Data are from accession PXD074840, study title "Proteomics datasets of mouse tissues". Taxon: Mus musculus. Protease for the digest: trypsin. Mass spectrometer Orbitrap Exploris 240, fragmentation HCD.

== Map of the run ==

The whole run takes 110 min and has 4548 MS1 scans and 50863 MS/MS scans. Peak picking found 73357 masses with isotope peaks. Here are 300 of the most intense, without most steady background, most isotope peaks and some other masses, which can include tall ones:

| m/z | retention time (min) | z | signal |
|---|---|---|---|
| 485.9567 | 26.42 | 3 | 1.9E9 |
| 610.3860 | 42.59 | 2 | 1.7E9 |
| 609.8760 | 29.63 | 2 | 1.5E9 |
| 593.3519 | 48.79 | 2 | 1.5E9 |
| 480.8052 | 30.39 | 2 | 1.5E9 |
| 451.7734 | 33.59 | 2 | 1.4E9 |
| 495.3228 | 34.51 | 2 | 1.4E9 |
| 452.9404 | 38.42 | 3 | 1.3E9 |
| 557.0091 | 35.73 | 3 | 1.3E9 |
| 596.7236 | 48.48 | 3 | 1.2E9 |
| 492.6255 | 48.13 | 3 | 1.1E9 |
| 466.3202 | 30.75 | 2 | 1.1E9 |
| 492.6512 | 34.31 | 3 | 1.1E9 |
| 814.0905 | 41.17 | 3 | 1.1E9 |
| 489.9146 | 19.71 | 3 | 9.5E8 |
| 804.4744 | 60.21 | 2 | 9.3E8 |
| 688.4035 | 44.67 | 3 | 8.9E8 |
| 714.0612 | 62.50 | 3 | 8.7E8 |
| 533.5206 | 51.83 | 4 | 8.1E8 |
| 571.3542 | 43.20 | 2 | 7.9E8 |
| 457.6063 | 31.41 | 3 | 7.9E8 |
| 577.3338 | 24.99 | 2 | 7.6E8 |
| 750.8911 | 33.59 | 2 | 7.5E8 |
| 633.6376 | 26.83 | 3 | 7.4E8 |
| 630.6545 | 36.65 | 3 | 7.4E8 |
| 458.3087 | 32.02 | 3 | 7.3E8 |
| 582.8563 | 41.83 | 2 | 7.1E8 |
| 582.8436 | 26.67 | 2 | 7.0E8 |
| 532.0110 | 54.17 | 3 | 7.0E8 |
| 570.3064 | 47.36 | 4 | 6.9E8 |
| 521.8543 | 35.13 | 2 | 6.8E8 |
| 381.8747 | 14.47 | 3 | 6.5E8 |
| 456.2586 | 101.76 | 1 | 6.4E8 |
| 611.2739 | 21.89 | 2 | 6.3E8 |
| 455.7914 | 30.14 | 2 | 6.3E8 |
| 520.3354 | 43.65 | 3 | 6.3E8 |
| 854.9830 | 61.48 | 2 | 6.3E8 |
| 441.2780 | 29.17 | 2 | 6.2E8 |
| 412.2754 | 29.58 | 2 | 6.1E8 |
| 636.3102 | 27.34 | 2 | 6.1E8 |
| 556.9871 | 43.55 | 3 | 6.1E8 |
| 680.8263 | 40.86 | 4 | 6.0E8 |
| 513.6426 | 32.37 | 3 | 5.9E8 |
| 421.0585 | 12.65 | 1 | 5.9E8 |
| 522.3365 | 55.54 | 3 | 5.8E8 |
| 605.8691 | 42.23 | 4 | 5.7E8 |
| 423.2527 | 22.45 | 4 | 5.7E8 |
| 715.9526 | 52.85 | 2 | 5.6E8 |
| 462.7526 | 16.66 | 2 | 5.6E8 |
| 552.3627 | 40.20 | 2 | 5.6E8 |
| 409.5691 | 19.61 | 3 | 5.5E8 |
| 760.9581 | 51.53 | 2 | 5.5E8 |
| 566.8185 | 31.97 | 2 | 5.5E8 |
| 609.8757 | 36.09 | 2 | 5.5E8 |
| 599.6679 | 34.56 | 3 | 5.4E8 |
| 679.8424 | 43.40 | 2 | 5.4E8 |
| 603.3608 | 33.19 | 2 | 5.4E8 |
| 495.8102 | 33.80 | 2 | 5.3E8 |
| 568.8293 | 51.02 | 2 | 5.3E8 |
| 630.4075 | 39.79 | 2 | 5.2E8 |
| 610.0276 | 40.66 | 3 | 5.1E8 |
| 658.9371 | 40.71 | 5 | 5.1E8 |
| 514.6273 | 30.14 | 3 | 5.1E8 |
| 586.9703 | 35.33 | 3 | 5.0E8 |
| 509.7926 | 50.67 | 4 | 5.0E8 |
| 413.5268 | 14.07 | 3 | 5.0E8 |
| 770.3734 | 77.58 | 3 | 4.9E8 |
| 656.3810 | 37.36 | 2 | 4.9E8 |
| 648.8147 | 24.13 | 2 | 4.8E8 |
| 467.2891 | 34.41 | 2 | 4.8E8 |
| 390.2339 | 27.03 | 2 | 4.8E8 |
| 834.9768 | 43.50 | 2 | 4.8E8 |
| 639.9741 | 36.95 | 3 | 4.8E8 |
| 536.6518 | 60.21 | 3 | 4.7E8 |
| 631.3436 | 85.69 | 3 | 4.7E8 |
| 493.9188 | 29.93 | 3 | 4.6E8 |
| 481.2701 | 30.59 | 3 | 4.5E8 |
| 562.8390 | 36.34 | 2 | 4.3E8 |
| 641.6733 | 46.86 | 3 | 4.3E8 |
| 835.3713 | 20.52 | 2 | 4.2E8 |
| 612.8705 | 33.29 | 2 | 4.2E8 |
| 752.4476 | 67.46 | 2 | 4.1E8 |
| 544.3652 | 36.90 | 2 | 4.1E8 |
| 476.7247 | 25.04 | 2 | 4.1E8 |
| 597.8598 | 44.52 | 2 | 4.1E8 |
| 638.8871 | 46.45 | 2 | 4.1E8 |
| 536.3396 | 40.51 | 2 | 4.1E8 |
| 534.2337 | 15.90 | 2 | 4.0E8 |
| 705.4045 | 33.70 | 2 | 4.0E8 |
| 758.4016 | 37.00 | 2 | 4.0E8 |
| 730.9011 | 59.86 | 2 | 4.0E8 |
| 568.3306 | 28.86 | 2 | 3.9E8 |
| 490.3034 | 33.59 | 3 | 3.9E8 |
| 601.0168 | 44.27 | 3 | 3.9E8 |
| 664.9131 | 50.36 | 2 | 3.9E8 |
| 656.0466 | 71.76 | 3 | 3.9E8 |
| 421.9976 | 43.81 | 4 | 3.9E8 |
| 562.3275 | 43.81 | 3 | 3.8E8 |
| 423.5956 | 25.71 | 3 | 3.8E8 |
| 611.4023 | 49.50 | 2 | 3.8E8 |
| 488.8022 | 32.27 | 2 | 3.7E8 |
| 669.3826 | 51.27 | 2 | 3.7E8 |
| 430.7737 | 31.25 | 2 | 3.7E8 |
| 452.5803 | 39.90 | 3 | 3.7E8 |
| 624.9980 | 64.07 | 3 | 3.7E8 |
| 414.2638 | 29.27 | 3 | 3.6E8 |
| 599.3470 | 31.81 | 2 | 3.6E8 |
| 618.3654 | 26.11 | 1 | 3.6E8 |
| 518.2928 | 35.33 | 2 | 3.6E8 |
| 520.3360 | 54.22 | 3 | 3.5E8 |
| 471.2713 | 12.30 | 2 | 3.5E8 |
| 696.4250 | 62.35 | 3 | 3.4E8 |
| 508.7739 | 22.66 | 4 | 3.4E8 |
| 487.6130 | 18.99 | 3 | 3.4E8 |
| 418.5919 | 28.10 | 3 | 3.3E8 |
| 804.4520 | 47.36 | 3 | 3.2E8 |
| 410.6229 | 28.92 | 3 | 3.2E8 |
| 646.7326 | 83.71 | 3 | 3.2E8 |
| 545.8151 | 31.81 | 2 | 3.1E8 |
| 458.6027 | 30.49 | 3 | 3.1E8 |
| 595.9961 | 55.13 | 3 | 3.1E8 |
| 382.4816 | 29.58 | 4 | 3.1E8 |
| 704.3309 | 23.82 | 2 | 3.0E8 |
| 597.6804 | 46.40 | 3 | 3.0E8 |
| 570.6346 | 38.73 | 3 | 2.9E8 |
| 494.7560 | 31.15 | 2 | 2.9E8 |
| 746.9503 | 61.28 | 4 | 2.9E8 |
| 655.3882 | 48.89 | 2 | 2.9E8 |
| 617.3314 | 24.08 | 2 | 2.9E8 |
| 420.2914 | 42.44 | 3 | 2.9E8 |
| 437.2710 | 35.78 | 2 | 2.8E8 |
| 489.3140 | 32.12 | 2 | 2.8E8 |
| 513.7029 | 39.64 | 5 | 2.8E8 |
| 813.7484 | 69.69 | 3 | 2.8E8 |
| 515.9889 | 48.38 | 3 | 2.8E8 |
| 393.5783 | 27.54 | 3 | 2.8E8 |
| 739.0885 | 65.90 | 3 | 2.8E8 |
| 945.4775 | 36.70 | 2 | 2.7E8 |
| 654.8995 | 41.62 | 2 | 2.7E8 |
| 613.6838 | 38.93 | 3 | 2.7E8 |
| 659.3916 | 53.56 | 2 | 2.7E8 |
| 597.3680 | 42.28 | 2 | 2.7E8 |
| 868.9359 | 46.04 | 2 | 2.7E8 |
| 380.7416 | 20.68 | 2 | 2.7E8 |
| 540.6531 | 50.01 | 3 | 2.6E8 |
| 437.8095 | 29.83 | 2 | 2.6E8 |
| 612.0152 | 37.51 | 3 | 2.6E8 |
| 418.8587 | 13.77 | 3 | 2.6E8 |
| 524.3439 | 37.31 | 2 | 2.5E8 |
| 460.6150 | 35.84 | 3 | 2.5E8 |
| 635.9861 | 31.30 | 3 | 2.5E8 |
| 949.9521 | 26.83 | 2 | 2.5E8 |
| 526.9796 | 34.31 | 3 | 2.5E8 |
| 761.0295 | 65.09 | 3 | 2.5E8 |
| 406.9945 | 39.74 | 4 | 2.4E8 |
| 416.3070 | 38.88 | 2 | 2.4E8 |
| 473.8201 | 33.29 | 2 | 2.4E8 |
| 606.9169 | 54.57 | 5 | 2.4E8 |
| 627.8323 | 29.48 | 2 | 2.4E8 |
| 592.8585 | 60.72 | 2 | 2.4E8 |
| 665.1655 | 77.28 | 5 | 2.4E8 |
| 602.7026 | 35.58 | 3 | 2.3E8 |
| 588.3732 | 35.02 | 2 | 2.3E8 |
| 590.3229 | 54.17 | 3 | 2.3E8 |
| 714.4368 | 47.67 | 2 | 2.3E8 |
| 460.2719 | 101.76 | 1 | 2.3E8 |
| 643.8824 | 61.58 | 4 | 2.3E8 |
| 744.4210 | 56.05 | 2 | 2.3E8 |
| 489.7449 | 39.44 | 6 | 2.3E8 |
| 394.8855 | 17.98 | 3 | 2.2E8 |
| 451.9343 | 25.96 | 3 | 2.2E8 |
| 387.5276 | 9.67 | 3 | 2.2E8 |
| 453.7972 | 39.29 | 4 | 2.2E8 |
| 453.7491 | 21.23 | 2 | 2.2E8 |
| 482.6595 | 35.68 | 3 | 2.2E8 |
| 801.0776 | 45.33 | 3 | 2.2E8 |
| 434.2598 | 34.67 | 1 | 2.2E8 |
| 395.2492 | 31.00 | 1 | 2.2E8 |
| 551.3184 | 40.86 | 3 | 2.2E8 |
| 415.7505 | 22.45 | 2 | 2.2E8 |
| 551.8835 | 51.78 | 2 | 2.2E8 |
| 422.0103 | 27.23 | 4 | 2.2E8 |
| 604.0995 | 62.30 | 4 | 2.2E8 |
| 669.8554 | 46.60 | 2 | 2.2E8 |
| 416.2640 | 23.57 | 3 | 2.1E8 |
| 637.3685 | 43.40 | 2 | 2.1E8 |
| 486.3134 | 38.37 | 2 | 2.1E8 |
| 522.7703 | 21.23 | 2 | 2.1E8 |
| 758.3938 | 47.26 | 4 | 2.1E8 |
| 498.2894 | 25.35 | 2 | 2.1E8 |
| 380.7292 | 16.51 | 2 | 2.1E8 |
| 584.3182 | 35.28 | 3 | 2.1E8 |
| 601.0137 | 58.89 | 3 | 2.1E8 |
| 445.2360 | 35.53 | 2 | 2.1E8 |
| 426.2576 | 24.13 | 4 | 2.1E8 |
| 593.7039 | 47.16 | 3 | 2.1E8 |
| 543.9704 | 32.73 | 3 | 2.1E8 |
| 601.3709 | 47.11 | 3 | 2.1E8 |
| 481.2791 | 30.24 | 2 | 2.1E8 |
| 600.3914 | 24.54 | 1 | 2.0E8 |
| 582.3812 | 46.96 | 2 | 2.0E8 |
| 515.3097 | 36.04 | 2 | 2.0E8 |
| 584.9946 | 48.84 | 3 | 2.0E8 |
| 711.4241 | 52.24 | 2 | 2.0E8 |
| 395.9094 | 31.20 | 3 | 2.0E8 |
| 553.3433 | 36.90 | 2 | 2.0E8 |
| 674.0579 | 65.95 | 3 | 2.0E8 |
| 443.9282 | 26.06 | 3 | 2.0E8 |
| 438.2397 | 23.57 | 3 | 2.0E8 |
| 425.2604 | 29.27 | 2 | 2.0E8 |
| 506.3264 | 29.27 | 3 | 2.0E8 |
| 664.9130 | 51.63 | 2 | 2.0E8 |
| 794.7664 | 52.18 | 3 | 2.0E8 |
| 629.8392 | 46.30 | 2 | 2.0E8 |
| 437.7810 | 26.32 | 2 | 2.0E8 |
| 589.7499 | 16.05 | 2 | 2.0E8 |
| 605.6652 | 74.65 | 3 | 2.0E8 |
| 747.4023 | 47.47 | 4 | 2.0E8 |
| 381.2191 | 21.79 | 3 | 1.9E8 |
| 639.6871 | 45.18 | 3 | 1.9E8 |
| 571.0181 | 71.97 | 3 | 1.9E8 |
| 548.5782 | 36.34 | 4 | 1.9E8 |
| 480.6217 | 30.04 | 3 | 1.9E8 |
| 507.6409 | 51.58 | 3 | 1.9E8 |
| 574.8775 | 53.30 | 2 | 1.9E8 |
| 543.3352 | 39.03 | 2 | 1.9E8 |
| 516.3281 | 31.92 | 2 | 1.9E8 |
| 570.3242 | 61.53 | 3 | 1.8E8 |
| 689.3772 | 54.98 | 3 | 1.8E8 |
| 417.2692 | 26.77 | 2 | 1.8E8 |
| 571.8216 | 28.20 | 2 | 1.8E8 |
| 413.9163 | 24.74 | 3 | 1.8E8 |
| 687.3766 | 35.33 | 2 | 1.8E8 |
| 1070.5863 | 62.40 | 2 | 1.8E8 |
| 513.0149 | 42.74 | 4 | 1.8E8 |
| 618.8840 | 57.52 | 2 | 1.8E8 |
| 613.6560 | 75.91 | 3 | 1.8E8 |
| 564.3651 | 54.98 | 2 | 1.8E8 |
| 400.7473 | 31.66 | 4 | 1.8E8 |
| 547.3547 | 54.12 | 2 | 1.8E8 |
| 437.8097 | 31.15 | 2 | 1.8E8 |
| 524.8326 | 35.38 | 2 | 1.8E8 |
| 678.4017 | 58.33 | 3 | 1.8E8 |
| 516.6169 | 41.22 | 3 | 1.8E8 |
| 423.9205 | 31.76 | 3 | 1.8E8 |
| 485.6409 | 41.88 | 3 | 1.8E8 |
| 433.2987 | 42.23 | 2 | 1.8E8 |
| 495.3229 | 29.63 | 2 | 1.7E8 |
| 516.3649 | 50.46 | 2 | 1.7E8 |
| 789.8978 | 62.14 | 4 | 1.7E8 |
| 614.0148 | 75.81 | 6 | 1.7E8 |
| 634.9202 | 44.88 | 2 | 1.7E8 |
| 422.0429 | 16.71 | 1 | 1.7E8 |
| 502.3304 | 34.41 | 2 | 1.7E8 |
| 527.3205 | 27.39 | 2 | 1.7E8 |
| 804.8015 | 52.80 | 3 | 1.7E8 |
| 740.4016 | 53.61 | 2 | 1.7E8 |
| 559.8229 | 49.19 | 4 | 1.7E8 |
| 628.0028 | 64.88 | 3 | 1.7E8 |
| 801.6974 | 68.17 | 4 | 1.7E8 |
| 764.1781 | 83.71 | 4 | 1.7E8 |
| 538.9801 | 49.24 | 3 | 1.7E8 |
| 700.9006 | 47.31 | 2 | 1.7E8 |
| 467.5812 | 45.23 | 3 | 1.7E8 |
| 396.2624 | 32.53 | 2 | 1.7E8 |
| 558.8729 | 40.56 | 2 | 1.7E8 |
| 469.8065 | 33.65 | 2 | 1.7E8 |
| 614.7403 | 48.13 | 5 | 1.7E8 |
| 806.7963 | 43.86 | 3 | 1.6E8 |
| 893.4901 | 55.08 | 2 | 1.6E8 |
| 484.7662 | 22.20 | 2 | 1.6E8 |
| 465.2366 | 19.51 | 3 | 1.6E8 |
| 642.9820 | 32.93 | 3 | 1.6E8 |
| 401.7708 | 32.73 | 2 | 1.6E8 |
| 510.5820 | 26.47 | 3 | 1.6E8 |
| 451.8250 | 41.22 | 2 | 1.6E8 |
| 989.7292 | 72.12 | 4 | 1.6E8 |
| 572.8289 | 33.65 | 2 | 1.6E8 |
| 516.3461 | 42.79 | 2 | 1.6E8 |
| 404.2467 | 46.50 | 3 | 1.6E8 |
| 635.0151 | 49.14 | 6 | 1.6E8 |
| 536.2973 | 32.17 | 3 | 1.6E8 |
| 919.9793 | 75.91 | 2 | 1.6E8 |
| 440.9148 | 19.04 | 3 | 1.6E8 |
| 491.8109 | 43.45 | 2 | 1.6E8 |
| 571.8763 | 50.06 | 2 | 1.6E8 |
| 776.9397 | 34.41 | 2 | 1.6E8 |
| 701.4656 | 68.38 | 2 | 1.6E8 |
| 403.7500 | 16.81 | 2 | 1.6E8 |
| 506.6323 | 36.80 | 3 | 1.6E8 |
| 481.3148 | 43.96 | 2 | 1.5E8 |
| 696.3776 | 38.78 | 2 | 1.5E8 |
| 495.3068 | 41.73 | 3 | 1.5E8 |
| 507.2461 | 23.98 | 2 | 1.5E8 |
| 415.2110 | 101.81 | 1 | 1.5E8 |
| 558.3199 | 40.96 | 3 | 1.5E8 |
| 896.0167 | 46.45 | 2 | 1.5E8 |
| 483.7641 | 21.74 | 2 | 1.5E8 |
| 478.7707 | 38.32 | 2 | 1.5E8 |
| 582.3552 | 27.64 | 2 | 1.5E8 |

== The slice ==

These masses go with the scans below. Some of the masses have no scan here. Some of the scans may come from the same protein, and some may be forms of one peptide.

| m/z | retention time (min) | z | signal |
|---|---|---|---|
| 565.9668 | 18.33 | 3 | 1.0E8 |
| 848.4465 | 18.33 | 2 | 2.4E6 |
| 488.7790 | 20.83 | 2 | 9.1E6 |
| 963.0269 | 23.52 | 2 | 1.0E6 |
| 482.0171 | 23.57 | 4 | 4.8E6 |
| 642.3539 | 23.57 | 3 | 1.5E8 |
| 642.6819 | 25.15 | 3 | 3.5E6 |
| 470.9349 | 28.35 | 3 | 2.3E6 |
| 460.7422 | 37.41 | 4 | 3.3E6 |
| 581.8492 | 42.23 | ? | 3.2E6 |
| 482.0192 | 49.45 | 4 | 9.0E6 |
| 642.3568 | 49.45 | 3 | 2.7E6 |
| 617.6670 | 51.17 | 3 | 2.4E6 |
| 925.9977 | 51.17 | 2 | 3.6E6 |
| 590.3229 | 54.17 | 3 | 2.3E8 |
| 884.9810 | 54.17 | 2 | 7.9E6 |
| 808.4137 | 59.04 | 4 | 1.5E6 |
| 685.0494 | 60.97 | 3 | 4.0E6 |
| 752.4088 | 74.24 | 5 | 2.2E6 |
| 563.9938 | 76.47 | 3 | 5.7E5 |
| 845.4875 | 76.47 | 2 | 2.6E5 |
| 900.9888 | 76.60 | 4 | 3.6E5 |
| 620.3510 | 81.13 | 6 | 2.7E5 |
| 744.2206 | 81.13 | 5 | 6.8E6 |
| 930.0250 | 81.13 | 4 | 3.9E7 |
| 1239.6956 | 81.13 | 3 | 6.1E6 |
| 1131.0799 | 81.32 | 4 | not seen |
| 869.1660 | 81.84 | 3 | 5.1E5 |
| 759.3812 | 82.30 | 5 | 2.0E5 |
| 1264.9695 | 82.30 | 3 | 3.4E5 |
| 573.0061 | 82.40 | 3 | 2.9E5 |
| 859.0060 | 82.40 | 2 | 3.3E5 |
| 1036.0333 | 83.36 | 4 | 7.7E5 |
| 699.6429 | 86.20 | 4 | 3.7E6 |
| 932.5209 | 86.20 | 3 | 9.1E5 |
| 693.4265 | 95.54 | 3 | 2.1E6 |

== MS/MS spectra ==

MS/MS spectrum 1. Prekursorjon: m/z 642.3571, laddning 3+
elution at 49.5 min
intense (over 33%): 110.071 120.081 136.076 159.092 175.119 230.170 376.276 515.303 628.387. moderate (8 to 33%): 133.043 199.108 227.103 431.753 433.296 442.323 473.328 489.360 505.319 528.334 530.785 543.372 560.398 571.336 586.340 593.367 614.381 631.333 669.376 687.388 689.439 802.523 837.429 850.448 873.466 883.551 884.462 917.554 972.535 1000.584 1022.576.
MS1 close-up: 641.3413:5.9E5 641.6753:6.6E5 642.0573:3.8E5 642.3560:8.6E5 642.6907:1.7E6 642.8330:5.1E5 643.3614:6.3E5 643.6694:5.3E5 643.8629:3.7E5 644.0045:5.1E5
What each peak is: 110.071 -> immonium H, 230.170 -> whole tag, 515.303 -> b3, 159.092 -> immonium W, 175.119 -> y1, 687.388 -> b5, 873.466 -> b6, 972.535 -> b7, 586.340 -> b4, 837.429 -> y7-NH3, 669.376 -> b5-H2O
Assignment: (+229.16)-DLGATWVVLGHSERR
Confidence: 90%
Next best: none found

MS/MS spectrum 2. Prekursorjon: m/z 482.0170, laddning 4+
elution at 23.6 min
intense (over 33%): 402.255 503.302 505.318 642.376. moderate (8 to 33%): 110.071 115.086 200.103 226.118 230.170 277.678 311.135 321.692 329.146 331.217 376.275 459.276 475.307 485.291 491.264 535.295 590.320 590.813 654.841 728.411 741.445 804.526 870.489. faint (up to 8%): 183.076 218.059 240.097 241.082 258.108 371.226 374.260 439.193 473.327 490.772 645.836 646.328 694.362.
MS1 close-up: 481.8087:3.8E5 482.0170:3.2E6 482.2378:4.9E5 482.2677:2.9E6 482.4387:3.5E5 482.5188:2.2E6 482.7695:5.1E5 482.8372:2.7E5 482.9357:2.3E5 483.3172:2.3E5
What each peak is: 503.302 -> b3, 642.376 -> y3, 402.255 -> b2, 505.318 -> y2, 110.071 -> immonium H, 376.275 -> y1, 321.692 -> y3++, 230.170 -> whole tag, 485.291 -> b3-H2O, 226.118 -> int(PQ), 741.445 -> y4, 331.217 -> b1, 654.841 -> y9-NH3++, 590.813 -> y8-NH3++, 535.295 -> y7++, 311.135 -> int(AQE-H2O), 475.307 -> a3, 491.264 -> y6-NH3++, 200.103 -> int(QA), 870.489 -> y5, 329.146 -> int(AQE), 590.320 -> y8-H2O++, 728.411 -> b5, 371.226 -> y4++, 374.260 -> a2, 240.097 -> int(QE-H2O), 258.108 -> int(QE), 490.772 -> y6-H2O++
Assignment: (+229.16)-TATPQQAQEVHEK(+229.16)
Confidence: 99%
Next best: none found

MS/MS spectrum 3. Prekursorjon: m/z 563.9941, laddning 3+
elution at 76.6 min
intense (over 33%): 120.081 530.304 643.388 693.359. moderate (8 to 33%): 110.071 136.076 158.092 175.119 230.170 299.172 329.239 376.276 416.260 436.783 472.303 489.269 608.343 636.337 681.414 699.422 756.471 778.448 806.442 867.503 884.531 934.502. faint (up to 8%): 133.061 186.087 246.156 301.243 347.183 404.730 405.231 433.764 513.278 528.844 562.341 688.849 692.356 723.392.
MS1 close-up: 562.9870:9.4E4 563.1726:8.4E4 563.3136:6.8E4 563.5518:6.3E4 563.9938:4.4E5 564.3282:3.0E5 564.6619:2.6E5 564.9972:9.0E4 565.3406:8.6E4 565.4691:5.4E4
What each peak is: 693.359 -> b4, 120.081 -> immonium F, 530.304 -> y5, 643.388 -> y6, 756.471 -> y7, 489.269 -> b2, 806.442 -> b5, 934.502 -> b6, 175.119 -> y1, 230.170 -> whole tag, 636.337 -> b3, 884.531 -> y8, 778.448 -> a5, 329.239 -> b1, 416.260 -> y4, 867.503 -> y8-NH3, 608.343 -> a3, 299.172 -> int(GIQ), 158.092 -> y1-NH3, 246.156 -> y2, 513.278 -> y5-NH3, 186.087 -> int(NA), 301.243 -> a1
Assignment: (+229.16)-VC(+57.02)FGIQLLNAVAR
Confidence: 99%
Next best: none found

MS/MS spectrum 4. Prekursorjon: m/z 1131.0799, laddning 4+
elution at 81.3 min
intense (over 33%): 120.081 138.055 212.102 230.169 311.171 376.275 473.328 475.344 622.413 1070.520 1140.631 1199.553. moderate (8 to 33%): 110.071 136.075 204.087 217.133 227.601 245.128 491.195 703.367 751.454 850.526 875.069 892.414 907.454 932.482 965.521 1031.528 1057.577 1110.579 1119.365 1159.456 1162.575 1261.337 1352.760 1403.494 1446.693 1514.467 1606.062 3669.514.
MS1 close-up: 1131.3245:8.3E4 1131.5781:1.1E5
What each peak is: 376.275 -> y1, 1140.631 -> y15++, 1199.553 -> b8, 1070.520 -> b7, 120.081 -> immonium F, 475.344 -> y2, 212.102 -> int(PN), 230.169 -> whole tag, 622.413 -> y3, 311.171 -> int(PNV), 907.454 -> b6, 751.454 -> y4, 136.075 -> immonium Y, 245.128 -> int(PF), 217.133 -> int(PF-CO), 491.195 -> int(PFMD), 850.526 -> y5, 703.367 -> b4
Assignment: (+229.16)-MNEVGFYEPFMDEPNVIPNK(+229.16)PYTEEELVEFVK(+229.16)
Confidence: 90%
Next best: none found

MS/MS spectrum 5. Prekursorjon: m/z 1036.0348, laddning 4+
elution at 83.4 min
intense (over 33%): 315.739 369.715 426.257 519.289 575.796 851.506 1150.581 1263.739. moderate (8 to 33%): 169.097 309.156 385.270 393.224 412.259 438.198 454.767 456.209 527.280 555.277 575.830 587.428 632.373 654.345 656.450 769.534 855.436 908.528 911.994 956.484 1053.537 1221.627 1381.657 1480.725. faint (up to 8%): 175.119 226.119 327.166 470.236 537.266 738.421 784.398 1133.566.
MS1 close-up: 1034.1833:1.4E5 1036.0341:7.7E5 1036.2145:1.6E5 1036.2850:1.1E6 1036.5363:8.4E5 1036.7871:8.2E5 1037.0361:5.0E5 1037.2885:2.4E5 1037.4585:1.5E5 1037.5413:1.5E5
What each peak is: 1150.581 -> y10, 426.257 -> b3++, 369.715 -> b2++, 519.289 -> b5++, 575.796 -> y10++, 1263.739 -> b7, 851.506 -> b3, 1381.657 -> y12, 575.830 -> b6++, 393.224 -> y3, 1053.537 -> y9, 1221.627 -> y11, 456.209 -> int(PAGTE), 555.277 -> int(PAGTEV), 454.767 -> b4++, 1480.725 -> y13, 911.994 -> b12++, 632.373 -> b7++, 908.528 -> b4, 587.428 -> b1, 855.436 -> y7, 956.484 -> y8, 169.097 -> int(PA), 327.166 -> int(PAGT), 738.421 -> b2, 470.236 -> y8-NH3++, 784.398 -> y6, 175.119 -> y1, 226.119 -> int(PAG), 1133.566 -> y10-NH3
Assignment: (+229.16)-K(+229.16)C(+47.98)LGELIC(+57.02)TLNAANVPAGTEVVC(+57.02)APPTAYIDFAR
Confidence: 90%
Next best: none found

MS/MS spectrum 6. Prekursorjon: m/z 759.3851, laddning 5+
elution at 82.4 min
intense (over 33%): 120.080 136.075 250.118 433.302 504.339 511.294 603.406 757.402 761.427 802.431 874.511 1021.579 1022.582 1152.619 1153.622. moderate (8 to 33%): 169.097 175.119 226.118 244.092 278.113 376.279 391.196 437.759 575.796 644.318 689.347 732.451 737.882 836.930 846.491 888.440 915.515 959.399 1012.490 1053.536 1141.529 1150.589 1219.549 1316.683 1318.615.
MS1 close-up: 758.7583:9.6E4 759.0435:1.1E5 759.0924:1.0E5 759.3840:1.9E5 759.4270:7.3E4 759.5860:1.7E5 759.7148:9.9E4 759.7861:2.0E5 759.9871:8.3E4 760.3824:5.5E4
Against scan 5, this peptide measures about 348.22 Da lighter. Recurring here: that scan's y1, y9, y10 and y10++. Shifted by that mass: scan 5's b7 to 915.515 (b6 here).
What each peak is: 120.080 -> immonium F, 136.075 -> immonium Y, 802.431 -> b5, 1150.589 -> y10, 689.347 -> b4, 915.515 -> b6, 575.796 -> y10++, 175.119 -> y1, 1053.536 -> y9, 226.118 -> int(PAG)
Assignment: (+229.16)-C(+57.02)LGELIC(+57.02)TLNAANVPAGTEVVC(+57.02)APPTAYIDFAR
Confidence: 60%
Next best: anything else (prob. 40%)
Probably co-isolated: (+229.16)-TTSLELFMYLNEVAGK(+229.16), 3+, precursor 758.76. Ions: 761.427 -> b5, 846.491 -> y6, 874.511 -> b6, 1021.579 -> b7, 1152.619 -> b8

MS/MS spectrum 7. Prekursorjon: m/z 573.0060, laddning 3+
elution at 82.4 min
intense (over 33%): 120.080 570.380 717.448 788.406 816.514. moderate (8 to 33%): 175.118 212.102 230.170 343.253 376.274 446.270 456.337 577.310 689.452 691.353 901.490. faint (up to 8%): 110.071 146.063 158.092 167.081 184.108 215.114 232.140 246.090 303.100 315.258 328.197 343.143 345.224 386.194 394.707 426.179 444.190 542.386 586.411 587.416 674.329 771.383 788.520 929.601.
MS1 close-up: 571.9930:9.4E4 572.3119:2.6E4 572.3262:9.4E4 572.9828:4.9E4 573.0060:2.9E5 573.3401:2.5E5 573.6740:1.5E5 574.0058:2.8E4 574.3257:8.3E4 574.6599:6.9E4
What each peak is: 717.448 -> b4, 570.380 -> b3, 788.406 -> y7, 120.080 -> immonium F, 816.514 -> b5, 689.452 -> a4, 691.353 -> y6, 212.102 -> int(PN), 901.490 -> y8, 577.310 -> y5, 456.337 -> b2, 343.253 -> b1, 230.170 -> whole tag, 175.118 -> y1, 446.270 -> y4, 788.520 -> a5, 771.383 -> y7-NH3, 394.707 -> y7++, 674.329 -> y6-NH3, 345.224 -> y3, 542.386 -> a3, 929.601 -> b6, 232.140 -> y2, 246.090 -> int(NM), 444.190 -> int(PNMT), 386.194 -> y7-NH3++, 343.143 -> int(PNM), 215.114 -> y2-NH3, 315.258 -> a1, 158.092 -> y1-NH3, 328.197 -> y3-NH3, 184.108 -> int(PN-CO)
Assignment: (+229.16)-LLNFVLPNMTLGR
Confidence: 99%
Next best: none found

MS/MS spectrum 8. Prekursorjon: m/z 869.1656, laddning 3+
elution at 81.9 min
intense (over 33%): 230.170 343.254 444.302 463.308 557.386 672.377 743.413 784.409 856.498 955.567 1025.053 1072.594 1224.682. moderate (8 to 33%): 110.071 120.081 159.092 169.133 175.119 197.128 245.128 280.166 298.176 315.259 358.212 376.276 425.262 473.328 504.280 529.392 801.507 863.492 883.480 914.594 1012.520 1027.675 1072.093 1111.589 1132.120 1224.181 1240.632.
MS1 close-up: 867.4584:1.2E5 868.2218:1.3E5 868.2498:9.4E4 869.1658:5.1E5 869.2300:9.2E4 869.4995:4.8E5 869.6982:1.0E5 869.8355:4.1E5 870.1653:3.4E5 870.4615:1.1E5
What each peak is: 230.170 -> whole tag, 557.386 -> b3, 444.302 -> b2, 1025.053 -> y16++, 463.308 -> y2, 343.254 -> b1, 1072.594 -> y17-H2O++, 376.276 -> y1, 801.507 -> b5, 504.280 -> y6++, 914.594 -> b6, 120.081 -> immonium F, 315.259 -> a1, 1072.093 -> b17++, 358.212 -> int(LPF), 1027.675 -> b7, 529.392 -> a3, 1132.120 -> y18++, 245.128 -> int(PF), 863.492 -> precursor-NH3+++
Assignment: (+229.16)-LTLPFLLLQGSADRLC(+57.02)DSK(+229.16)
Confidence: 99%
Next best: none found

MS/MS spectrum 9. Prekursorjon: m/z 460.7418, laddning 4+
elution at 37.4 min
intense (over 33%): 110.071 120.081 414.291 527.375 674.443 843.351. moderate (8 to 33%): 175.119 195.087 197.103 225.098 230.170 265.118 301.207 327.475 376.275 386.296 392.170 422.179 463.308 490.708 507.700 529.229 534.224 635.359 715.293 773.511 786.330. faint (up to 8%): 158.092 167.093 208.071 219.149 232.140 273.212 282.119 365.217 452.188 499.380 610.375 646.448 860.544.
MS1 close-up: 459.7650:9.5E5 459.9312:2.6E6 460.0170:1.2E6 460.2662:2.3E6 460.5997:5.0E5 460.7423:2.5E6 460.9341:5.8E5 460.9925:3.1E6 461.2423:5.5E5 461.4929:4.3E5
What each peak is: 110.071 -> immonium H, 120.081 -> immonium F, 527.375 -> b3, 843.351 -> y8, 414.291 -> b2, 674.443 -> b4, 392.170 -> y3, 225.098 -> int(SH), 490.708 -> y9++, 301.207 -> b1, 715.293 -> y6, 529.229 -> y4, 786.330 -> y7, 422.179 -> y8++, 230.170 -> whole tag, 534.224 -> y10++, 175.119 -> y1, 327.475 -> y9+++, 195.087 -> int(HG), 197.103 -> int(SH-CO), 773.511 -> b5, 386.296 -> a2, 265.118 -> y4++, 499.380 -> a3, 860.544 -> b6, 232.140 -> y2, 282.119 -> int(SHG), 167.093 -> int(HG-CO), 158.092 -> y1-NH3, 273.212 -> a1, 646.448 -> a4
Assignment: (+229.16)-ALIFVSHGAGEHC(+57.02)GR
Confidence: 99%
Next best: none found

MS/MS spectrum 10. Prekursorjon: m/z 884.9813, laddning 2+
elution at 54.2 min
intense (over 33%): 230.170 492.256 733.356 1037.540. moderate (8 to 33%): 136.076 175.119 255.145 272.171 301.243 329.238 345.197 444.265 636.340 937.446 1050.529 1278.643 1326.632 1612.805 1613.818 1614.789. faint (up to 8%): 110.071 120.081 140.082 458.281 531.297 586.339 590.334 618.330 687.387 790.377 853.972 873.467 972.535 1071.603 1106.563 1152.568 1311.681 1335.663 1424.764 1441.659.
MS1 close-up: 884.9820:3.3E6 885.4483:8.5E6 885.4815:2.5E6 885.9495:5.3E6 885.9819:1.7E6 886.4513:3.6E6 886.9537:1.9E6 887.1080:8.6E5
Compared with scan 1, this peptide measures about 156.10 Da lighter. Shared peaks include scan 1's b4, b5, b6, b7 and y1.
What each peak is: 230.170 -> whole tag, 175.119 -> y1, 345.197 -> b1, 110.071 -> immonium H, 1424.764 -> y13, 1311.681 -> y12, 687.387 -> b5, 1071.603 -> b8, 972.535 -> b7, 873.467 -> b6, 586.339 -> b4, 458.281 -> b2
Assignment: (+229.16)-DLGATWVVLGHSER
Confidence: 90%
Next best: none found

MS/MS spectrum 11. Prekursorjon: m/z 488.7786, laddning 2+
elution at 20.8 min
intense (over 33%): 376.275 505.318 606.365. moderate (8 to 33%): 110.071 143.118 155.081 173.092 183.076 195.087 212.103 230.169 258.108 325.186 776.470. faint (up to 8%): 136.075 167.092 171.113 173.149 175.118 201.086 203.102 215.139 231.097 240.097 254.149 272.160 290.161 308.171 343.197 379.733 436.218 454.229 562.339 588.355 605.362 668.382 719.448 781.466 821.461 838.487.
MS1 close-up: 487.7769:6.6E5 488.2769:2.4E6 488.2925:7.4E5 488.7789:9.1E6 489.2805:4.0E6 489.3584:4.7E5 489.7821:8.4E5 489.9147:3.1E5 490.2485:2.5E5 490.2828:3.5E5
What each peak is: 606.365 -> y3, 376.275 -> y1, 505.318 -> y2, 143.118 -> int(GI-CO), 183.076 -> b2-H2O, 258.108 -> b3, 230.169 -> whole tag, 173.092 -> a2, 776.470 -> y5, 201.086 -> b2, 343.197 -> int(AGIT), 588.355 -> y3-H2O, 240.097 -> b3-H2O, 719.448 -> y4, 203.102 -> int(TE-CO), 272.160 -> int(GIT), 215.139 -> int(IT), 454.229 -> b5-H2O, 231.097 -> int(TE), 171.113 -> int(GI), 379.733 -> y5-H2O++, 254.149 -> int(GIT-H2O)
Assignment: EAGITEK(+229.16)
Confidence: 99%
Next best: none found

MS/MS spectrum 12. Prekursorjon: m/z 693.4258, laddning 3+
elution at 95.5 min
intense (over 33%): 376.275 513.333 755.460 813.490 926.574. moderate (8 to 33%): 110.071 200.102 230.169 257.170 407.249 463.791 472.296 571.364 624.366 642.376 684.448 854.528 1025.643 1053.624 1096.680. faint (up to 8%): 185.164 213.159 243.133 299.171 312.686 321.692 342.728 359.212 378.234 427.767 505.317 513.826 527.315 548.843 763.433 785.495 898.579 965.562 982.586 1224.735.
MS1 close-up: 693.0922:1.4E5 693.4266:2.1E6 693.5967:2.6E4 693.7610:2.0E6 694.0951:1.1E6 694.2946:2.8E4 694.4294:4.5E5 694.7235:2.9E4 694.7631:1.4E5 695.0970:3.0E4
What each peak is: 813.490 -> b5, 926.574 -> b6, 513.333 -> y2, 755.460 -> y4, 376.275 -> y1, 684.448 -> b4, 571.364 -> b3, 642.376 -> y3, 1025.643 -> b7, 854.528 -> y5, 257.170 -> y2++, 230.169 -> whole tag, 1096.680 -> b8, 1053.624 -> y7, 110.071 -> immonium H, 200.102 -> int(AQ), 472.296 -> b2, 624.366 -> y3-H2O, 243.133 -> int(LE), 982.586 -> y6, 359.212 -> b1, 312.686 -> y3-H2O++, 378.234 -> y4++, 299.171 -> int(VAQ), 785.495 -> a5, 965.562 -> y6-NH3, 213.159 -> int(IV), 1224.735 -> b9, 321.692 -> y3++, 185.164 -> int(IV-CO), 527.315 -> y7++, 898.579 -> a6, 427.767 -> y5++
Assignment: (+229.16)-EIVLELVAQVLEHK(+229.16)
Confidence: 99%
Next best: none found

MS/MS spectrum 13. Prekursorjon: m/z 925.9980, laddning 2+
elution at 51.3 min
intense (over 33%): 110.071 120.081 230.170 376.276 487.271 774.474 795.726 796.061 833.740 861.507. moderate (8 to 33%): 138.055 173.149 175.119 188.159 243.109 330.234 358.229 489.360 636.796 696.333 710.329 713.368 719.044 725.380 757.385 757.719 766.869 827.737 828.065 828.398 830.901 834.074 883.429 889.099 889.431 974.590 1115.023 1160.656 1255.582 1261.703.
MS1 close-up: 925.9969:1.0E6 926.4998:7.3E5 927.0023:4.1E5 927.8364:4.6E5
What each peak is: 230.170 -> whole tag, 774.474 -> y5, 376.276 -> y1, 861.507 -> y6, 120.081 -> immonium F, 489.360 -> y2, 974.590 -> y7, 1160.656 -> y9, 1261.703 -> y10, 243.109 -> int(NGA)
Assignment: VTNGAFTGEISPGMIK(+229.16)
Confidence: 90%
Next best: none found

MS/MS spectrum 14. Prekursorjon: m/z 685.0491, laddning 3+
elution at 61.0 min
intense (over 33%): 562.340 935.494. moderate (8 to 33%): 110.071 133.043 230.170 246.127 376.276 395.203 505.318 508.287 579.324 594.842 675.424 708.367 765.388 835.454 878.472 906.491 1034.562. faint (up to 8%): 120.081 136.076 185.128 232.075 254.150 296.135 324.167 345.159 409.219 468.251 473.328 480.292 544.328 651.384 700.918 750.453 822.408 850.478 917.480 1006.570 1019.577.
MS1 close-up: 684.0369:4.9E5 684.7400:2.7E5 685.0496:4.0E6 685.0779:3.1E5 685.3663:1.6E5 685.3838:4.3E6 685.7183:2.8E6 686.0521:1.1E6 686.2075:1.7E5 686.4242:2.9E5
What each peak is: 562.340 -> y3, 935.494 -> b10, 376.276 -> y1, 675.424 -> y4, 1034.562 -> b11, 906.491 -> y6, 835.454 -> y5, 230.170 -> whole tag, 765.388 -> b8, 505.318 -> y2, 395.203 -> b4, 508.287 -> b5, 133.043 -> immonium C(cam), 878.472 -> b9, 708.367 -> b7, 579.324 -> b6, 110.071 -> immonium H, 232.075 -> int(AC(+57.02)), 324.167 -> b3, 1019.577 -> y7, 468.251 -> b10++, 544.328 -> y3-H2O, 1006.570 -> a11, 345.159 -> int(IAC(+57.02)), 850.478 -> a9, 185.128 -> int(AL), 480.292 -> a5, 409.219 -> int(SHAL), 917.480 -> b10-H2O, 296.135 -> int(SHA)
Assignment: VSHALAEGLGVIAC(+57.02)IGEK(+229.16)
Confidence: 99%
Next best: none found

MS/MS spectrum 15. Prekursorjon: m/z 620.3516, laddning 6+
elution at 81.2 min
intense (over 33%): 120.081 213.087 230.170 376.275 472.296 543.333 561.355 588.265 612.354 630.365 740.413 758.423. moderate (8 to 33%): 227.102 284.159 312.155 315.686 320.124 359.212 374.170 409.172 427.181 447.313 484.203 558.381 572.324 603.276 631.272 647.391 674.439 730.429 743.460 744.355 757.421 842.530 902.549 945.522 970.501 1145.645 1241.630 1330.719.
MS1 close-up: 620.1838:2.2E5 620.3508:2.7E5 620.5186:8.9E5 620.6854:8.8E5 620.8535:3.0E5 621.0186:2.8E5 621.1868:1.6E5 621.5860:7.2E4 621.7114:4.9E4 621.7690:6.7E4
What each peak is: 561.355 -> y3, 758.423 -> b5, 543.333 -> b3, 120.081 -> immonium F, 213.087 -> int(PD), 376.275 -> y1, 472.296 -> b2, 630.365 -> b4, 612.354 -> b4-H2O, 230.170 -> whole tag, 588.265 -> int(PEFVD), 740.413 -> b5-H2O, 447.313 -> y2, 674.439 -> y4, 484.203 -> int(PDVDG), 970.501 -> b7, 427.181 -> int(PDVD), 730.429 -> a5, 227.102 -> int(PE), 359.212 -> b1, 558.381 -> int(SLK(+229.16)), 312.155 -> int(PDV), 374.170 -> int(PEF), 631.272 -> int(PDVDGF), 902.549 -> y6, 1241.630 -> b10, 320.124 -> int(DGF)
Assignment: (+229.16)-ELASQPDVDGFLVGGASLK(+229.16)PEFVDIINAK(+229.16)
Confidence: 90%
Next best: none found

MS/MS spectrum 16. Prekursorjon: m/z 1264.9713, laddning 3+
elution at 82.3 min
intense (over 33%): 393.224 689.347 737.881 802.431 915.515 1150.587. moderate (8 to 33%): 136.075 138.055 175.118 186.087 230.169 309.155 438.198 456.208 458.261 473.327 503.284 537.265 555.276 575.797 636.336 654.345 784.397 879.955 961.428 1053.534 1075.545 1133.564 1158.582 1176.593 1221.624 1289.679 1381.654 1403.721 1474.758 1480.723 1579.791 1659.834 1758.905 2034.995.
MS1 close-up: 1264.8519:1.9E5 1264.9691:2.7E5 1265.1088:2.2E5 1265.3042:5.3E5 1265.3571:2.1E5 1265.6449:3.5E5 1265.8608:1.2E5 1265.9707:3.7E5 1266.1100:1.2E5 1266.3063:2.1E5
Against scan 5, the neutral mass is about 348.22 Da lighter. Shared peaks include that scan's y3, y6, y9, y10, y10++, y11, y12 and y13. Moved by the same mass: that scan's b3 to 503.284 (b2 here), b7 to 915.515 (b6 here).
What each peak is: 1150.587 -> y10, 915.515 -> b6, 802.431 -> b5, 689.347 -> b4, 393.224 -> y3, 1381.654 -> y12, 1075.545 -> b7, 1176.593 -> b8, 1480.723 -> y13, 456.208 -> int(PAGTE), 555.276 -> int(PAGTEV), 1221.624 -> y11, 575.797 -> y10++, 2034.995 -> y19, 1403.721 -> b10, 1158.582 -> b8-H2O, 1659.834 -> b13, 1289.679 -> b9, 175.118 -> y1, 136.075 -> immonium Y, 1758.905 -> b14, 784.397 -> y6, 1053.534 -> y9, 1474.758 -> b11, 186.087 -> int(NA), 230.169 -> whole tag, 1133.564 -> y10-NH3, 503.284 -> b2, 1579.791 -> y14
Assignment: (+229.16)-C(+57.02)LGELIC(+57.02)TLNAANVPAGTEVVC(+57.02)APPTAYIDFAR
Confidence: 99%
Next best: none found

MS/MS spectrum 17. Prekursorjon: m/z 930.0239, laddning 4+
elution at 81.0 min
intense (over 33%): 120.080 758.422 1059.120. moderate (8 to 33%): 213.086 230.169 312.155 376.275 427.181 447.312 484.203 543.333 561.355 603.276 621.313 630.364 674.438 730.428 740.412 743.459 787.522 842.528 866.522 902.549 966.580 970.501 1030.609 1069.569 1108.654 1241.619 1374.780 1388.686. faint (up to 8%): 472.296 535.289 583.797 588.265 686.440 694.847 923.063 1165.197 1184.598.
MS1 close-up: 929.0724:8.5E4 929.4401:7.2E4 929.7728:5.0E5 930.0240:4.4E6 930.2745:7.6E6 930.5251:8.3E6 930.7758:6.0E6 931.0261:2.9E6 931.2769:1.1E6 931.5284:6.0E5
The same neutral mass as scan 15, at another charge and at about the same time. Shared peaks include scan 15's b5, b7, b10, y1, y2, y3, y4 and y6.
What each peak is: 758.422 -> b5, 120.080 -> immonium F, 1059.120 -> y16++, 561.355 -> y3, 230.169 -> whole tag, 1374.780 -> y10, 970.501 -> b7, 1241.619 -> b10, 213.086 -> int(PD), 427.181 -> int(PDVD), 740.412 -> b5-H2O, 543.333 -> b3, 1108.654 -> y17++, 674.438 -> y4, 376.275 -> y1, 484.203 -> int(PDVDG), 1030.609 -> y15++, 630.364 -> b4, 447.312 -> y2, 866.522 -> y11++, 787.522 -> y5, 1069.569 -> b8, 966.580 -> y13++, 1388.686 -> b11, 730.428 -> a5, 902.549 -> y6, 312.155 -> int(PDV), 1184.598 -> b9, 472.296 -> b2, 588.265 -> int(PEFVD), 923.063 -> y12++, 1165.197 -> y18++
Assignment: (+229.16)-ELASQPDVDGFLVGGASLK(+229.16)PEFVDIINAK(+229.16)
Confidence: 99%
Next best: none found

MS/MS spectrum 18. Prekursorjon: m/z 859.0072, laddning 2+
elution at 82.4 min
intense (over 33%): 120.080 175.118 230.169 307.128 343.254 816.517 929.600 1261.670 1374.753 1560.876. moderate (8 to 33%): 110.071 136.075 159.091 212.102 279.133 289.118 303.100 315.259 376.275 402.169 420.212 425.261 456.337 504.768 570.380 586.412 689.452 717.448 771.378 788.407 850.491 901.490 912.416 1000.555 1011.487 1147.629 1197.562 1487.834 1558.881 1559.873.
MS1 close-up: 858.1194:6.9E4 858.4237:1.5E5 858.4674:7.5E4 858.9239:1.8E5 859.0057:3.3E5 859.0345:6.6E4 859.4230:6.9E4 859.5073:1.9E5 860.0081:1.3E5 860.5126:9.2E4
The same neutral mass as scan 7, at another charge and at about the same time. Shared peaks include scan 7's b2, b3, b4, b5, b6, y1, y7 and y8.
What each peak is: 230.169 -> whole tag, 120.080 -> immonium F, 343.254 -> b1, 816.517 -> b5, 929.600 -> b6, 1261.670 -> y11, 1374.753 -> y12, 175.118 -> y1, 717.448 -> b4, 570.380 -> b3, 315.259 -> a1, 788.407 -> y7, 456.337 -> b2, 901.490 -> y8, 1000.555 -> y9, 212.102 -> int(PN), 1147.629 -> y10, 689.452 -> a4, 850.491 -> precursor-NH3++, 771.378 -> y7-NH3
Assignment: (+229.16)-LLNFVLPNMTLGR
Confidence: 99%
Next best: none found

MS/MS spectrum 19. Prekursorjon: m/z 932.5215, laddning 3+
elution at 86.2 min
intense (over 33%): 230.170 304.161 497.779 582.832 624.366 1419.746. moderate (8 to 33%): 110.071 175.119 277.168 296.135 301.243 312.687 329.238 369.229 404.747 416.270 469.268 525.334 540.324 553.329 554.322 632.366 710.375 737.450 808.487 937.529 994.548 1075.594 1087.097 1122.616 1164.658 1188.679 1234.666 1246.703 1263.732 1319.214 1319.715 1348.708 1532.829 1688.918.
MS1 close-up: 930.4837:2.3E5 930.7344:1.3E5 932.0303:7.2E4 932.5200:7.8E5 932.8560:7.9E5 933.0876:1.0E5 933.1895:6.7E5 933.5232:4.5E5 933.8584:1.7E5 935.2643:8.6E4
What each peak is: 304.161 -> y2, 582.832 -> b10++, 497.779 -> b8++, 230.170 -> whole tag, 624.366 -> b4, 1419.746 -> y10, 737.450 -> b5, 312.687 -> b4++, 553.329 -> b3, 175.119 -> y1, 329.238 -> b1, 1075.594 -> y7, 404.747 -> b6++, 369.229 -> b5++, 1532.829 -> y11, 416.270 -> b2, 808.487 -> b6, 1246.703 -> b20++, 301.243 -> a1, 1348.708 -> y9, 937.529 -> b7, 469.268 -> b7++, 1164.658 -> b10, 994.548 -> b8, 632.366 -> b11++, 554.322 -> b9++, 1188.679 -> y8, 277.168 -> b3++, 110.071 -> immonium H, 525.334 -> a3, 296.135 -> int(SHA), 1688.918 -> y13, 1263.732 -> b11, 710.375 -> y10++
Assignment: (+229.16)-VSHALAEGLGVIAC(+57.02)IGEK(+229.16)LDER
Confidence: 99%
Next best: none found

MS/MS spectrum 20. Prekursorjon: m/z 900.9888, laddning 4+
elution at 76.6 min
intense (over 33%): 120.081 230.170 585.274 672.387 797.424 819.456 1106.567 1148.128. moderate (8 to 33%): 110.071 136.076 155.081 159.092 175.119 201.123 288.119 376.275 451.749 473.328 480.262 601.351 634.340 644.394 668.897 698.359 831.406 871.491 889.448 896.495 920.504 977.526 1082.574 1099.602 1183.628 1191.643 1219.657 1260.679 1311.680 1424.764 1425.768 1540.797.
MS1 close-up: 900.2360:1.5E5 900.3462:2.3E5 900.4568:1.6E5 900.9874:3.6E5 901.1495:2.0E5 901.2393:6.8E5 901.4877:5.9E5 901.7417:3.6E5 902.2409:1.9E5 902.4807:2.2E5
Compared with scan 10, this peptide measures about 1831.98 Da heavier. Recurring here: scan 10's y1, y12 and y13.
What each peak is: 120.081 -> immonium F, 672.387 -> b5, 1106.567 -> b9, 1148.128 -> y19++, 819.456 -> b6, 230.170 -> whole tag, 585.274 -> y5, 797.424 -> y7, 1191.643 -> y20++, 698.359 -> y6, 175.119 -> y1, 601.351 -> b4, 110.071 -> immonium H, 159.092 -> immonium W, 896.495 -> y8, 920.504 -> b7, 1311.680 -> y12, 977.526 -> b8, 1183.628 -> y10, 1082.574 -> y9, 288.119 -> int(TGE), 201.123 -> int(IS), 1219.657 -> b10, 155.081 -> int(PG), 1099.602 -> y18++, 1425.768 -> y13 isotope, 1424.764 -> y13, 871.491 -> int(PGMIK(+229.16)D), 644.394 -> a5
Assignment: (+229.16)-VTNGAFTGEISPGMIK(+229.16)DLGATWVVLGHSER
Confidence: 99%
Next best: none found

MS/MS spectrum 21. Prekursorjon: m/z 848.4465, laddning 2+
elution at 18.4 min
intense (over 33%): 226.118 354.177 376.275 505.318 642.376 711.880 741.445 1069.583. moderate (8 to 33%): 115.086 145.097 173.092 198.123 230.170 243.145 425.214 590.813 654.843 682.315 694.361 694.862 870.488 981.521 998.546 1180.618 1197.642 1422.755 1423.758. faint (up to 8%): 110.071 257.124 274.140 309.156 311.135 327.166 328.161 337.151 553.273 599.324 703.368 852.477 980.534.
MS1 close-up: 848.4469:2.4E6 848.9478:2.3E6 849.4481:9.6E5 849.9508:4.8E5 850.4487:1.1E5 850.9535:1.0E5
Relative to scan 2, this peptide measures about 229.16 Da lighter. Recurring here: that scan's y1, y2, y3, y4 and y5. Shifted by that mass: that scan's b2 to 173.092, b3 to 274.140.
What each peak is: 642.376 -> y3, 226.118 -> int(PQ), 505.318 -> y2, 376.275 -> y1, 741.445 -> y4, 1069.583 -> y7, 354.177 -> int(PQQ), 711.880 -> y10++, 870.488 -> y5, 173.092 -> b2, 998.546 -> y6, 425.214 -> int(PQQA), 145.097 -> a2, 230.170 -> whole tag, 1197.642 -> y8, 981.521 -> y6-NH3, 590.813 -> y8-NH3++, 1180.618 -> y8-NH3, 1423.758 -> y10 isotope, 198.123 -> int(PQ-CO), 1422.755 -> y10, 654.843 -> y9-NH3++, 682.315 -> int(PQQAQE), 703.368 -> y10-NH3++, 309.156 -> int(TPQ-H2O), 274.140 -> b3, 852.477 -> y5-H2O, 553.273 -> int(PQQAQ), 599.324 -> y8++, 327.166 -> int(TPQ), 257.124 -> int(QQ), 110.071 -> immonium H, 328.161 -> int(QQA), 980.534 -> y6-H2O
Assignment: TATPQQAQEVHEK(+229.16)
Confidence: 99%
Next best: none found

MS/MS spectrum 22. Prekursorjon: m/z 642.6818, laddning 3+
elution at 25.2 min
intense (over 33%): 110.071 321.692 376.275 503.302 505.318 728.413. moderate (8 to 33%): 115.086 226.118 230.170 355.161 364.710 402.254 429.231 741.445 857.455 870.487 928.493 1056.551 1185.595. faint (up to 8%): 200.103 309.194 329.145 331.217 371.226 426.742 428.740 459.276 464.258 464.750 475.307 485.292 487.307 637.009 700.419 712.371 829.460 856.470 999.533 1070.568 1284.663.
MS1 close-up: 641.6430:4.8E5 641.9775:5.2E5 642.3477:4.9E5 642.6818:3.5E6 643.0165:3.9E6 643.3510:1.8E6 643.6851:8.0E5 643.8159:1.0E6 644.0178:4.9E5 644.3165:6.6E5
Compared with scan 2, the neutral mass is about 0.98 Da heavier. Shared peaks include scan 2's b3, b5, y1, y2, y3++, y4, y4++ and y5.
What each peak is: 503.302 -> b3, 505.318 -> y2, 321.692 -> y3++, 728.413 -> b5, 376.275 -> y1, 110.071 -> immonium H, 741.445 -> y4, 230.170 -> whole tag, 1185.595 -> b9, 226.118 -> int(PQ), 870.487 -> y5, 402.254 -> b2, 1056.551 -> b8, 1284.663 -> b10, 485.292 -> b3-H2O, 856.470 -> b6, 371.226 -> y4++, 487.307 -> y2-H2O, 637.009 -> precursor-NH3+++, 1070.568 -> y7, 475.307 -> a3, 999.533 -> y6, 200.103 -> int(QA), 329.145 -> int(QAQ(+0.98)), 712.371 -> y10++, 331.217 -> b1, 700.419 -> a5, 426.742 -> y5-H2O++
Assignment: (+229.16)-TATPQQAQ(+0.98)EVHEK(+229.16)
Confidence: 60%
Next best: (+229.16)-TATPQQ(+0.98)AQEVHEK(+229.16) (prob. 35%)

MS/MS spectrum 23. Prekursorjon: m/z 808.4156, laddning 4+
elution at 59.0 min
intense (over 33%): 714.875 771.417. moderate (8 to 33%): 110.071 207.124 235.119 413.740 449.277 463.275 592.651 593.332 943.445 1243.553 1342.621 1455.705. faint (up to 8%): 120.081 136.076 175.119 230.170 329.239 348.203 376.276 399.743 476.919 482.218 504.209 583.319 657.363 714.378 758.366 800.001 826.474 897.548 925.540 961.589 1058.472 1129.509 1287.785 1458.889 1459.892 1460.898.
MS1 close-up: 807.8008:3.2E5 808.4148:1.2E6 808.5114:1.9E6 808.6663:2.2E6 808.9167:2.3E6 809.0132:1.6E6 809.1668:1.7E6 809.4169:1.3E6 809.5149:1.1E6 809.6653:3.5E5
What each peak is: 714.875 -> b10++, 771.417 -> b11++, 943.445 -> y7, 1243.553 -> y10, 463.275 -> b6++, 1342.621 -> y11, 207.124 -> int(PH-CO), 593.332 -> b8++, 592.651 -> b13+++, 110.071 -> immonium H, 235.119 -> int(PH), 413.740 -> b5++, 1455.705 -> y12, 1058.472 -> y8, 504.209 -> int(PYQD), 1129.509 -> y9, 925.540 -> b6, 230.170 -> whole tag, 136.076 -> immonium Y, 897.548 -> a6, 657.363 -> b9++, 826.474 -> b5, 175.119 -> y1, 758.366 -> y5, 348.203 -> b4-NH3++, 482.218 -> y3, 120.081 -> immonium F
Assignment: (+229.16)-RTPQNVPYQDLPHLVNADGQYLFC(+57.02)R
Confidence: 99%
Next best: none found

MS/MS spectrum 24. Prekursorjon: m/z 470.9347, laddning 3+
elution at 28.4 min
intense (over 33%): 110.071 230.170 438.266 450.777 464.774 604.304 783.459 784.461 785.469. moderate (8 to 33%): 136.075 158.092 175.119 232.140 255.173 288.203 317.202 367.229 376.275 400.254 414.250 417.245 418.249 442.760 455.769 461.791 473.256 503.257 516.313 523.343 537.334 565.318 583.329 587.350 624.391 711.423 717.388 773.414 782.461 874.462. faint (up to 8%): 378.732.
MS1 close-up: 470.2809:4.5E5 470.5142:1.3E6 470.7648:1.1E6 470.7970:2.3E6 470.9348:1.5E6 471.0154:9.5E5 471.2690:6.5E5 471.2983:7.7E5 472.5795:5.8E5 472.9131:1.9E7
What each peak is: 230.170 -> whole tag, 110.071 -> immonium H, 438.266 -> b2, 367.229 -> b1, 175.119 -> y1, 587.350 -> y5, 773.414 -> y7, 288.203 -> y2, 874.462 -> y8, 537.334 -> b3, 516.313 -> y4, 158.092 -> y1-NH3, 417.245 -> y3
Assignment: (+229.16)-HAVTGEAVELR
Confidence: 99%
Next best: none found

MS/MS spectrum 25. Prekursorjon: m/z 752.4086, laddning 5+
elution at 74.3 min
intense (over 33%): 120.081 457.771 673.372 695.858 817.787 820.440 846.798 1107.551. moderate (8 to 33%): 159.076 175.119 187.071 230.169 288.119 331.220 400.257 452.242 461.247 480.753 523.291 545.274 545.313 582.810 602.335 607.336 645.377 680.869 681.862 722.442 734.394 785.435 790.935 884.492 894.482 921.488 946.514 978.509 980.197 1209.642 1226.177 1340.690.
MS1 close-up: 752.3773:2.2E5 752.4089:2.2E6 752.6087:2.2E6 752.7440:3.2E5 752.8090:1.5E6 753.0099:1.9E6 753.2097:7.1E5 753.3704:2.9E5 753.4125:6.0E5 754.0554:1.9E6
What each peak is: 120.081 -> immonium F, 673.372 -> b5, 817.787 -> y20+++, 846.798 -> y21+++, 820.440 -> b6, 1107.551 -> b9, 545.313 -> b3, 946.514 -> y24+++, 602.335 -> b4, 790.935 -> y14++, 884.492 -> y22+++, 175.119 -> y1, 645.377 -> a5, 734.394 -> y13++, 230.169 -> whole tag, 785.435 -> y19+++, 288.119 -> int(TGE), 187.071 -> int(GE), 921.488 -> b7, 978.509 -> b8, 159.076 -> int(TG), 980.197 -> y25+++, 331.220 -> y2, 1226.177 -> y20++
Assignment: (+229.16)-VTN(+0.98)GAFTGEISPGMIK(+229.16)DLGATWVVLGHSERR
Confidence: 85%
Next best: anything else (prob. 15%)

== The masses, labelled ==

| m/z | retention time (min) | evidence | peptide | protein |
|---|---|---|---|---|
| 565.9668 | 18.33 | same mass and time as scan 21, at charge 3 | TATPQQAQEVHEK(+229.16) | Tpi1 |
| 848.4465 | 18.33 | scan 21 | TATPQQAQEVHEK(+229.16) | Tpi1 |
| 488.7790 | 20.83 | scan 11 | EAGITEK(+229.16) | Tpi1 |
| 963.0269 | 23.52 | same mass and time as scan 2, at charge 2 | (+229.16)-TATPQQAQEVHEK(+229.16) | Tpi1 |
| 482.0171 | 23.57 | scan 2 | (+229.16)-TATPQQAQEVHEK(+229.16) | Tpi1 |
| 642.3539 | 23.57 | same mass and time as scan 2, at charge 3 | (+229.16)-TATPQQAQEVHEK(+229.16) | Tpi1 |
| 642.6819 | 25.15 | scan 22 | (+229.16)-TATPQQAQ(+0.98)EVHEK(+229.16) (site uncertain) | Tpi1 |
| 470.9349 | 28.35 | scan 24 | (+229.16)-HAVTGEAVELR | Prxl2b |
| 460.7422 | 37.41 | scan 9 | (+229.16)-ALIFVSHGAGEHC(+57.02)GR | Mgll |
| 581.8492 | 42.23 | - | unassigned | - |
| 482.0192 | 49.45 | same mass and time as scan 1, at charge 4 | (+229.16)-DLGATWVVLGHSERR | Tpi1 |
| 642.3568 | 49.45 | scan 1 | (+229.16)-DLGATWVVLGHSERR | Tpi1 |
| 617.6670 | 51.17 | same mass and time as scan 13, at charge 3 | VTNGAFTGEISPGMIK(+229.16) | Tpi1 |
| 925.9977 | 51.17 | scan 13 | VTNGAFTGEISPGMIK(+229.16) | Tpi1 |
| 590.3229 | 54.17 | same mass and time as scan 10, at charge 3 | (+229.16)-DLGATWVVLGHSER | Tpi1 |
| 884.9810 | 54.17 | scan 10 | (+229.16)-DLGATWVVLGHSER | Tpi1 |
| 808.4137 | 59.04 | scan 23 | (+229.16)-RTPQNVPYQDLPHLVNADGQYLFC(+57.02)R | Mgll |
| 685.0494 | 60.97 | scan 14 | VSHALAEGLGVIAC(+57.02)IGEK(+229.16) | Tpi1 |
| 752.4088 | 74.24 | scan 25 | (+229.16)-VTN(+0.98)GAFTGEISPGMIK(+229.16)DLGATWVVLGHSERR | Tpi1 |
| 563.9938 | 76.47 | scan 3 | (+229.16)-VC(+57.02)FGIQLLNAVAR | Mgll |
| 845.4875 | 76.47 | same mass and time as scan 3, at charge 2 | (+229.16)-VC(+57.02)FGIQLLNAVAR | Mgll |
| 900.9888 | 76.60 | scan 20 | (+229.16)-VTNGAFTGEISPGMIK(+229.16)DLGATWVVLGHSER | Tpi1 |
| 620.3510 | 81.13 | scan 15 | (+229.16)-ELASQPDVDGFLVGGASLK(+229.16)PEFVDIINAK(+229.16) | Tpi1 |
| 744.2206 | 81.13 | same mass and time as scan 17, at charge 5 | (+229.16)-ELASQPDVDGFLVGGASLK(+229.16)PEFVDIINAK(+229.16) | Tpi1 |
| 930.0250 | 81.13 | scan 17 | (+229.16)-ELASQPDVDGFLVGGASLK(+229.16)PEFVDIINAK(+229.16) | Tpi1 |
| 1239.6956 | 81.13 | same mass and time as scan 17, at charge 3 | (+229.16)-ELASQPDVDGFLVGGASLK(+229.16)PEFVDIINAK(+229.16) | Tpi1 |
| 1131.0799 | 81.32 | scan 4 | (+229.16)-MNEVGFYEPFMDEPNVIPNK(+229.16)PYTEEELVEFVK(+229.16) | Casq2 |
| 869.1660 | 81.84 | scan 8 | (+229.16)-LTLPFLLLQGSADRLC(+57.02)DSK(+229.16) | Mgll |
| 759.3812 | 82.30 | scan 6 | (+229.16)-C(+57.02)LGELIC(+57.02)TLNAANVPAGTEVVC(+57.02)APPTAYIDFAR (uncertain) | Tpi1, if the peptide is right |
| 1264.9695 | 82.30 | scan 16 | (+229.16)-C(+57.02)LGELIC(+57.02)TLNAANVPAGTEVVC(+57.02)APPTAYIDFAR | Tpi1 |
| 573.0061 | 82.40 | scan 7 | (+229.16)-LLNFVLPNMTLGR | Mgll |
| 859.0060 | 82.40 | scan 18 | (+229.16)-LLNFVLPNMTLGR | Mgll |
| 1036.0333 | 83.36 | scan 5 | (+229.16)-K(+229.16)C(+47.98)LGELIC(+57.02)TLNAANVPAGTEVVC(+57.02)APPTAYIDFAR | Tpi1 |
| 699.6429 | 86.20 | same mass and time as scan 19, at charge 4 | (+229.16)-VSHALAEGLGVIAC(+57.02)IGEK(+229.16)LDER | Tpi1 |
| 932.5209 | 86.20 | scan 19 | (+229.16)-VSHALAEGLGVIAC(+57.02)IGEK(+229.16)LDER | Tpi1 |
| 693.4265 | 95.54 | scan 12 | (+229.16)-EIVLELVAQVLEHK(+229.16) | Casq2 |

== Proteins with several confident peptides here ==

- Scans 1, 2, 5, 10, 11, 13, 14, 15, 16, 17, 19, 20, 21, 22 and 25: 12 peptides of Triosephosphate isomerase (Tpi1, P17751). These scans cover residues 20-53, 70-100, 114-142, 176-188 and 220-248 of its 249 residues. Scan 6 may belong here too.
- Scans 3, 7, 8, 9, 18 and 23: 5 peptides of Monoglyceride lipase (Mgll, O35678). These scans cover residues 9-33, 43-57, 166-178, 207-219 and 227-245 of its 303 residues.
- Scans 4 and 12: 2 peptides of Calsequestrin-2 (Casq2, O09161). These scans cover residues 74-87 and 211-242 of its 415 residues.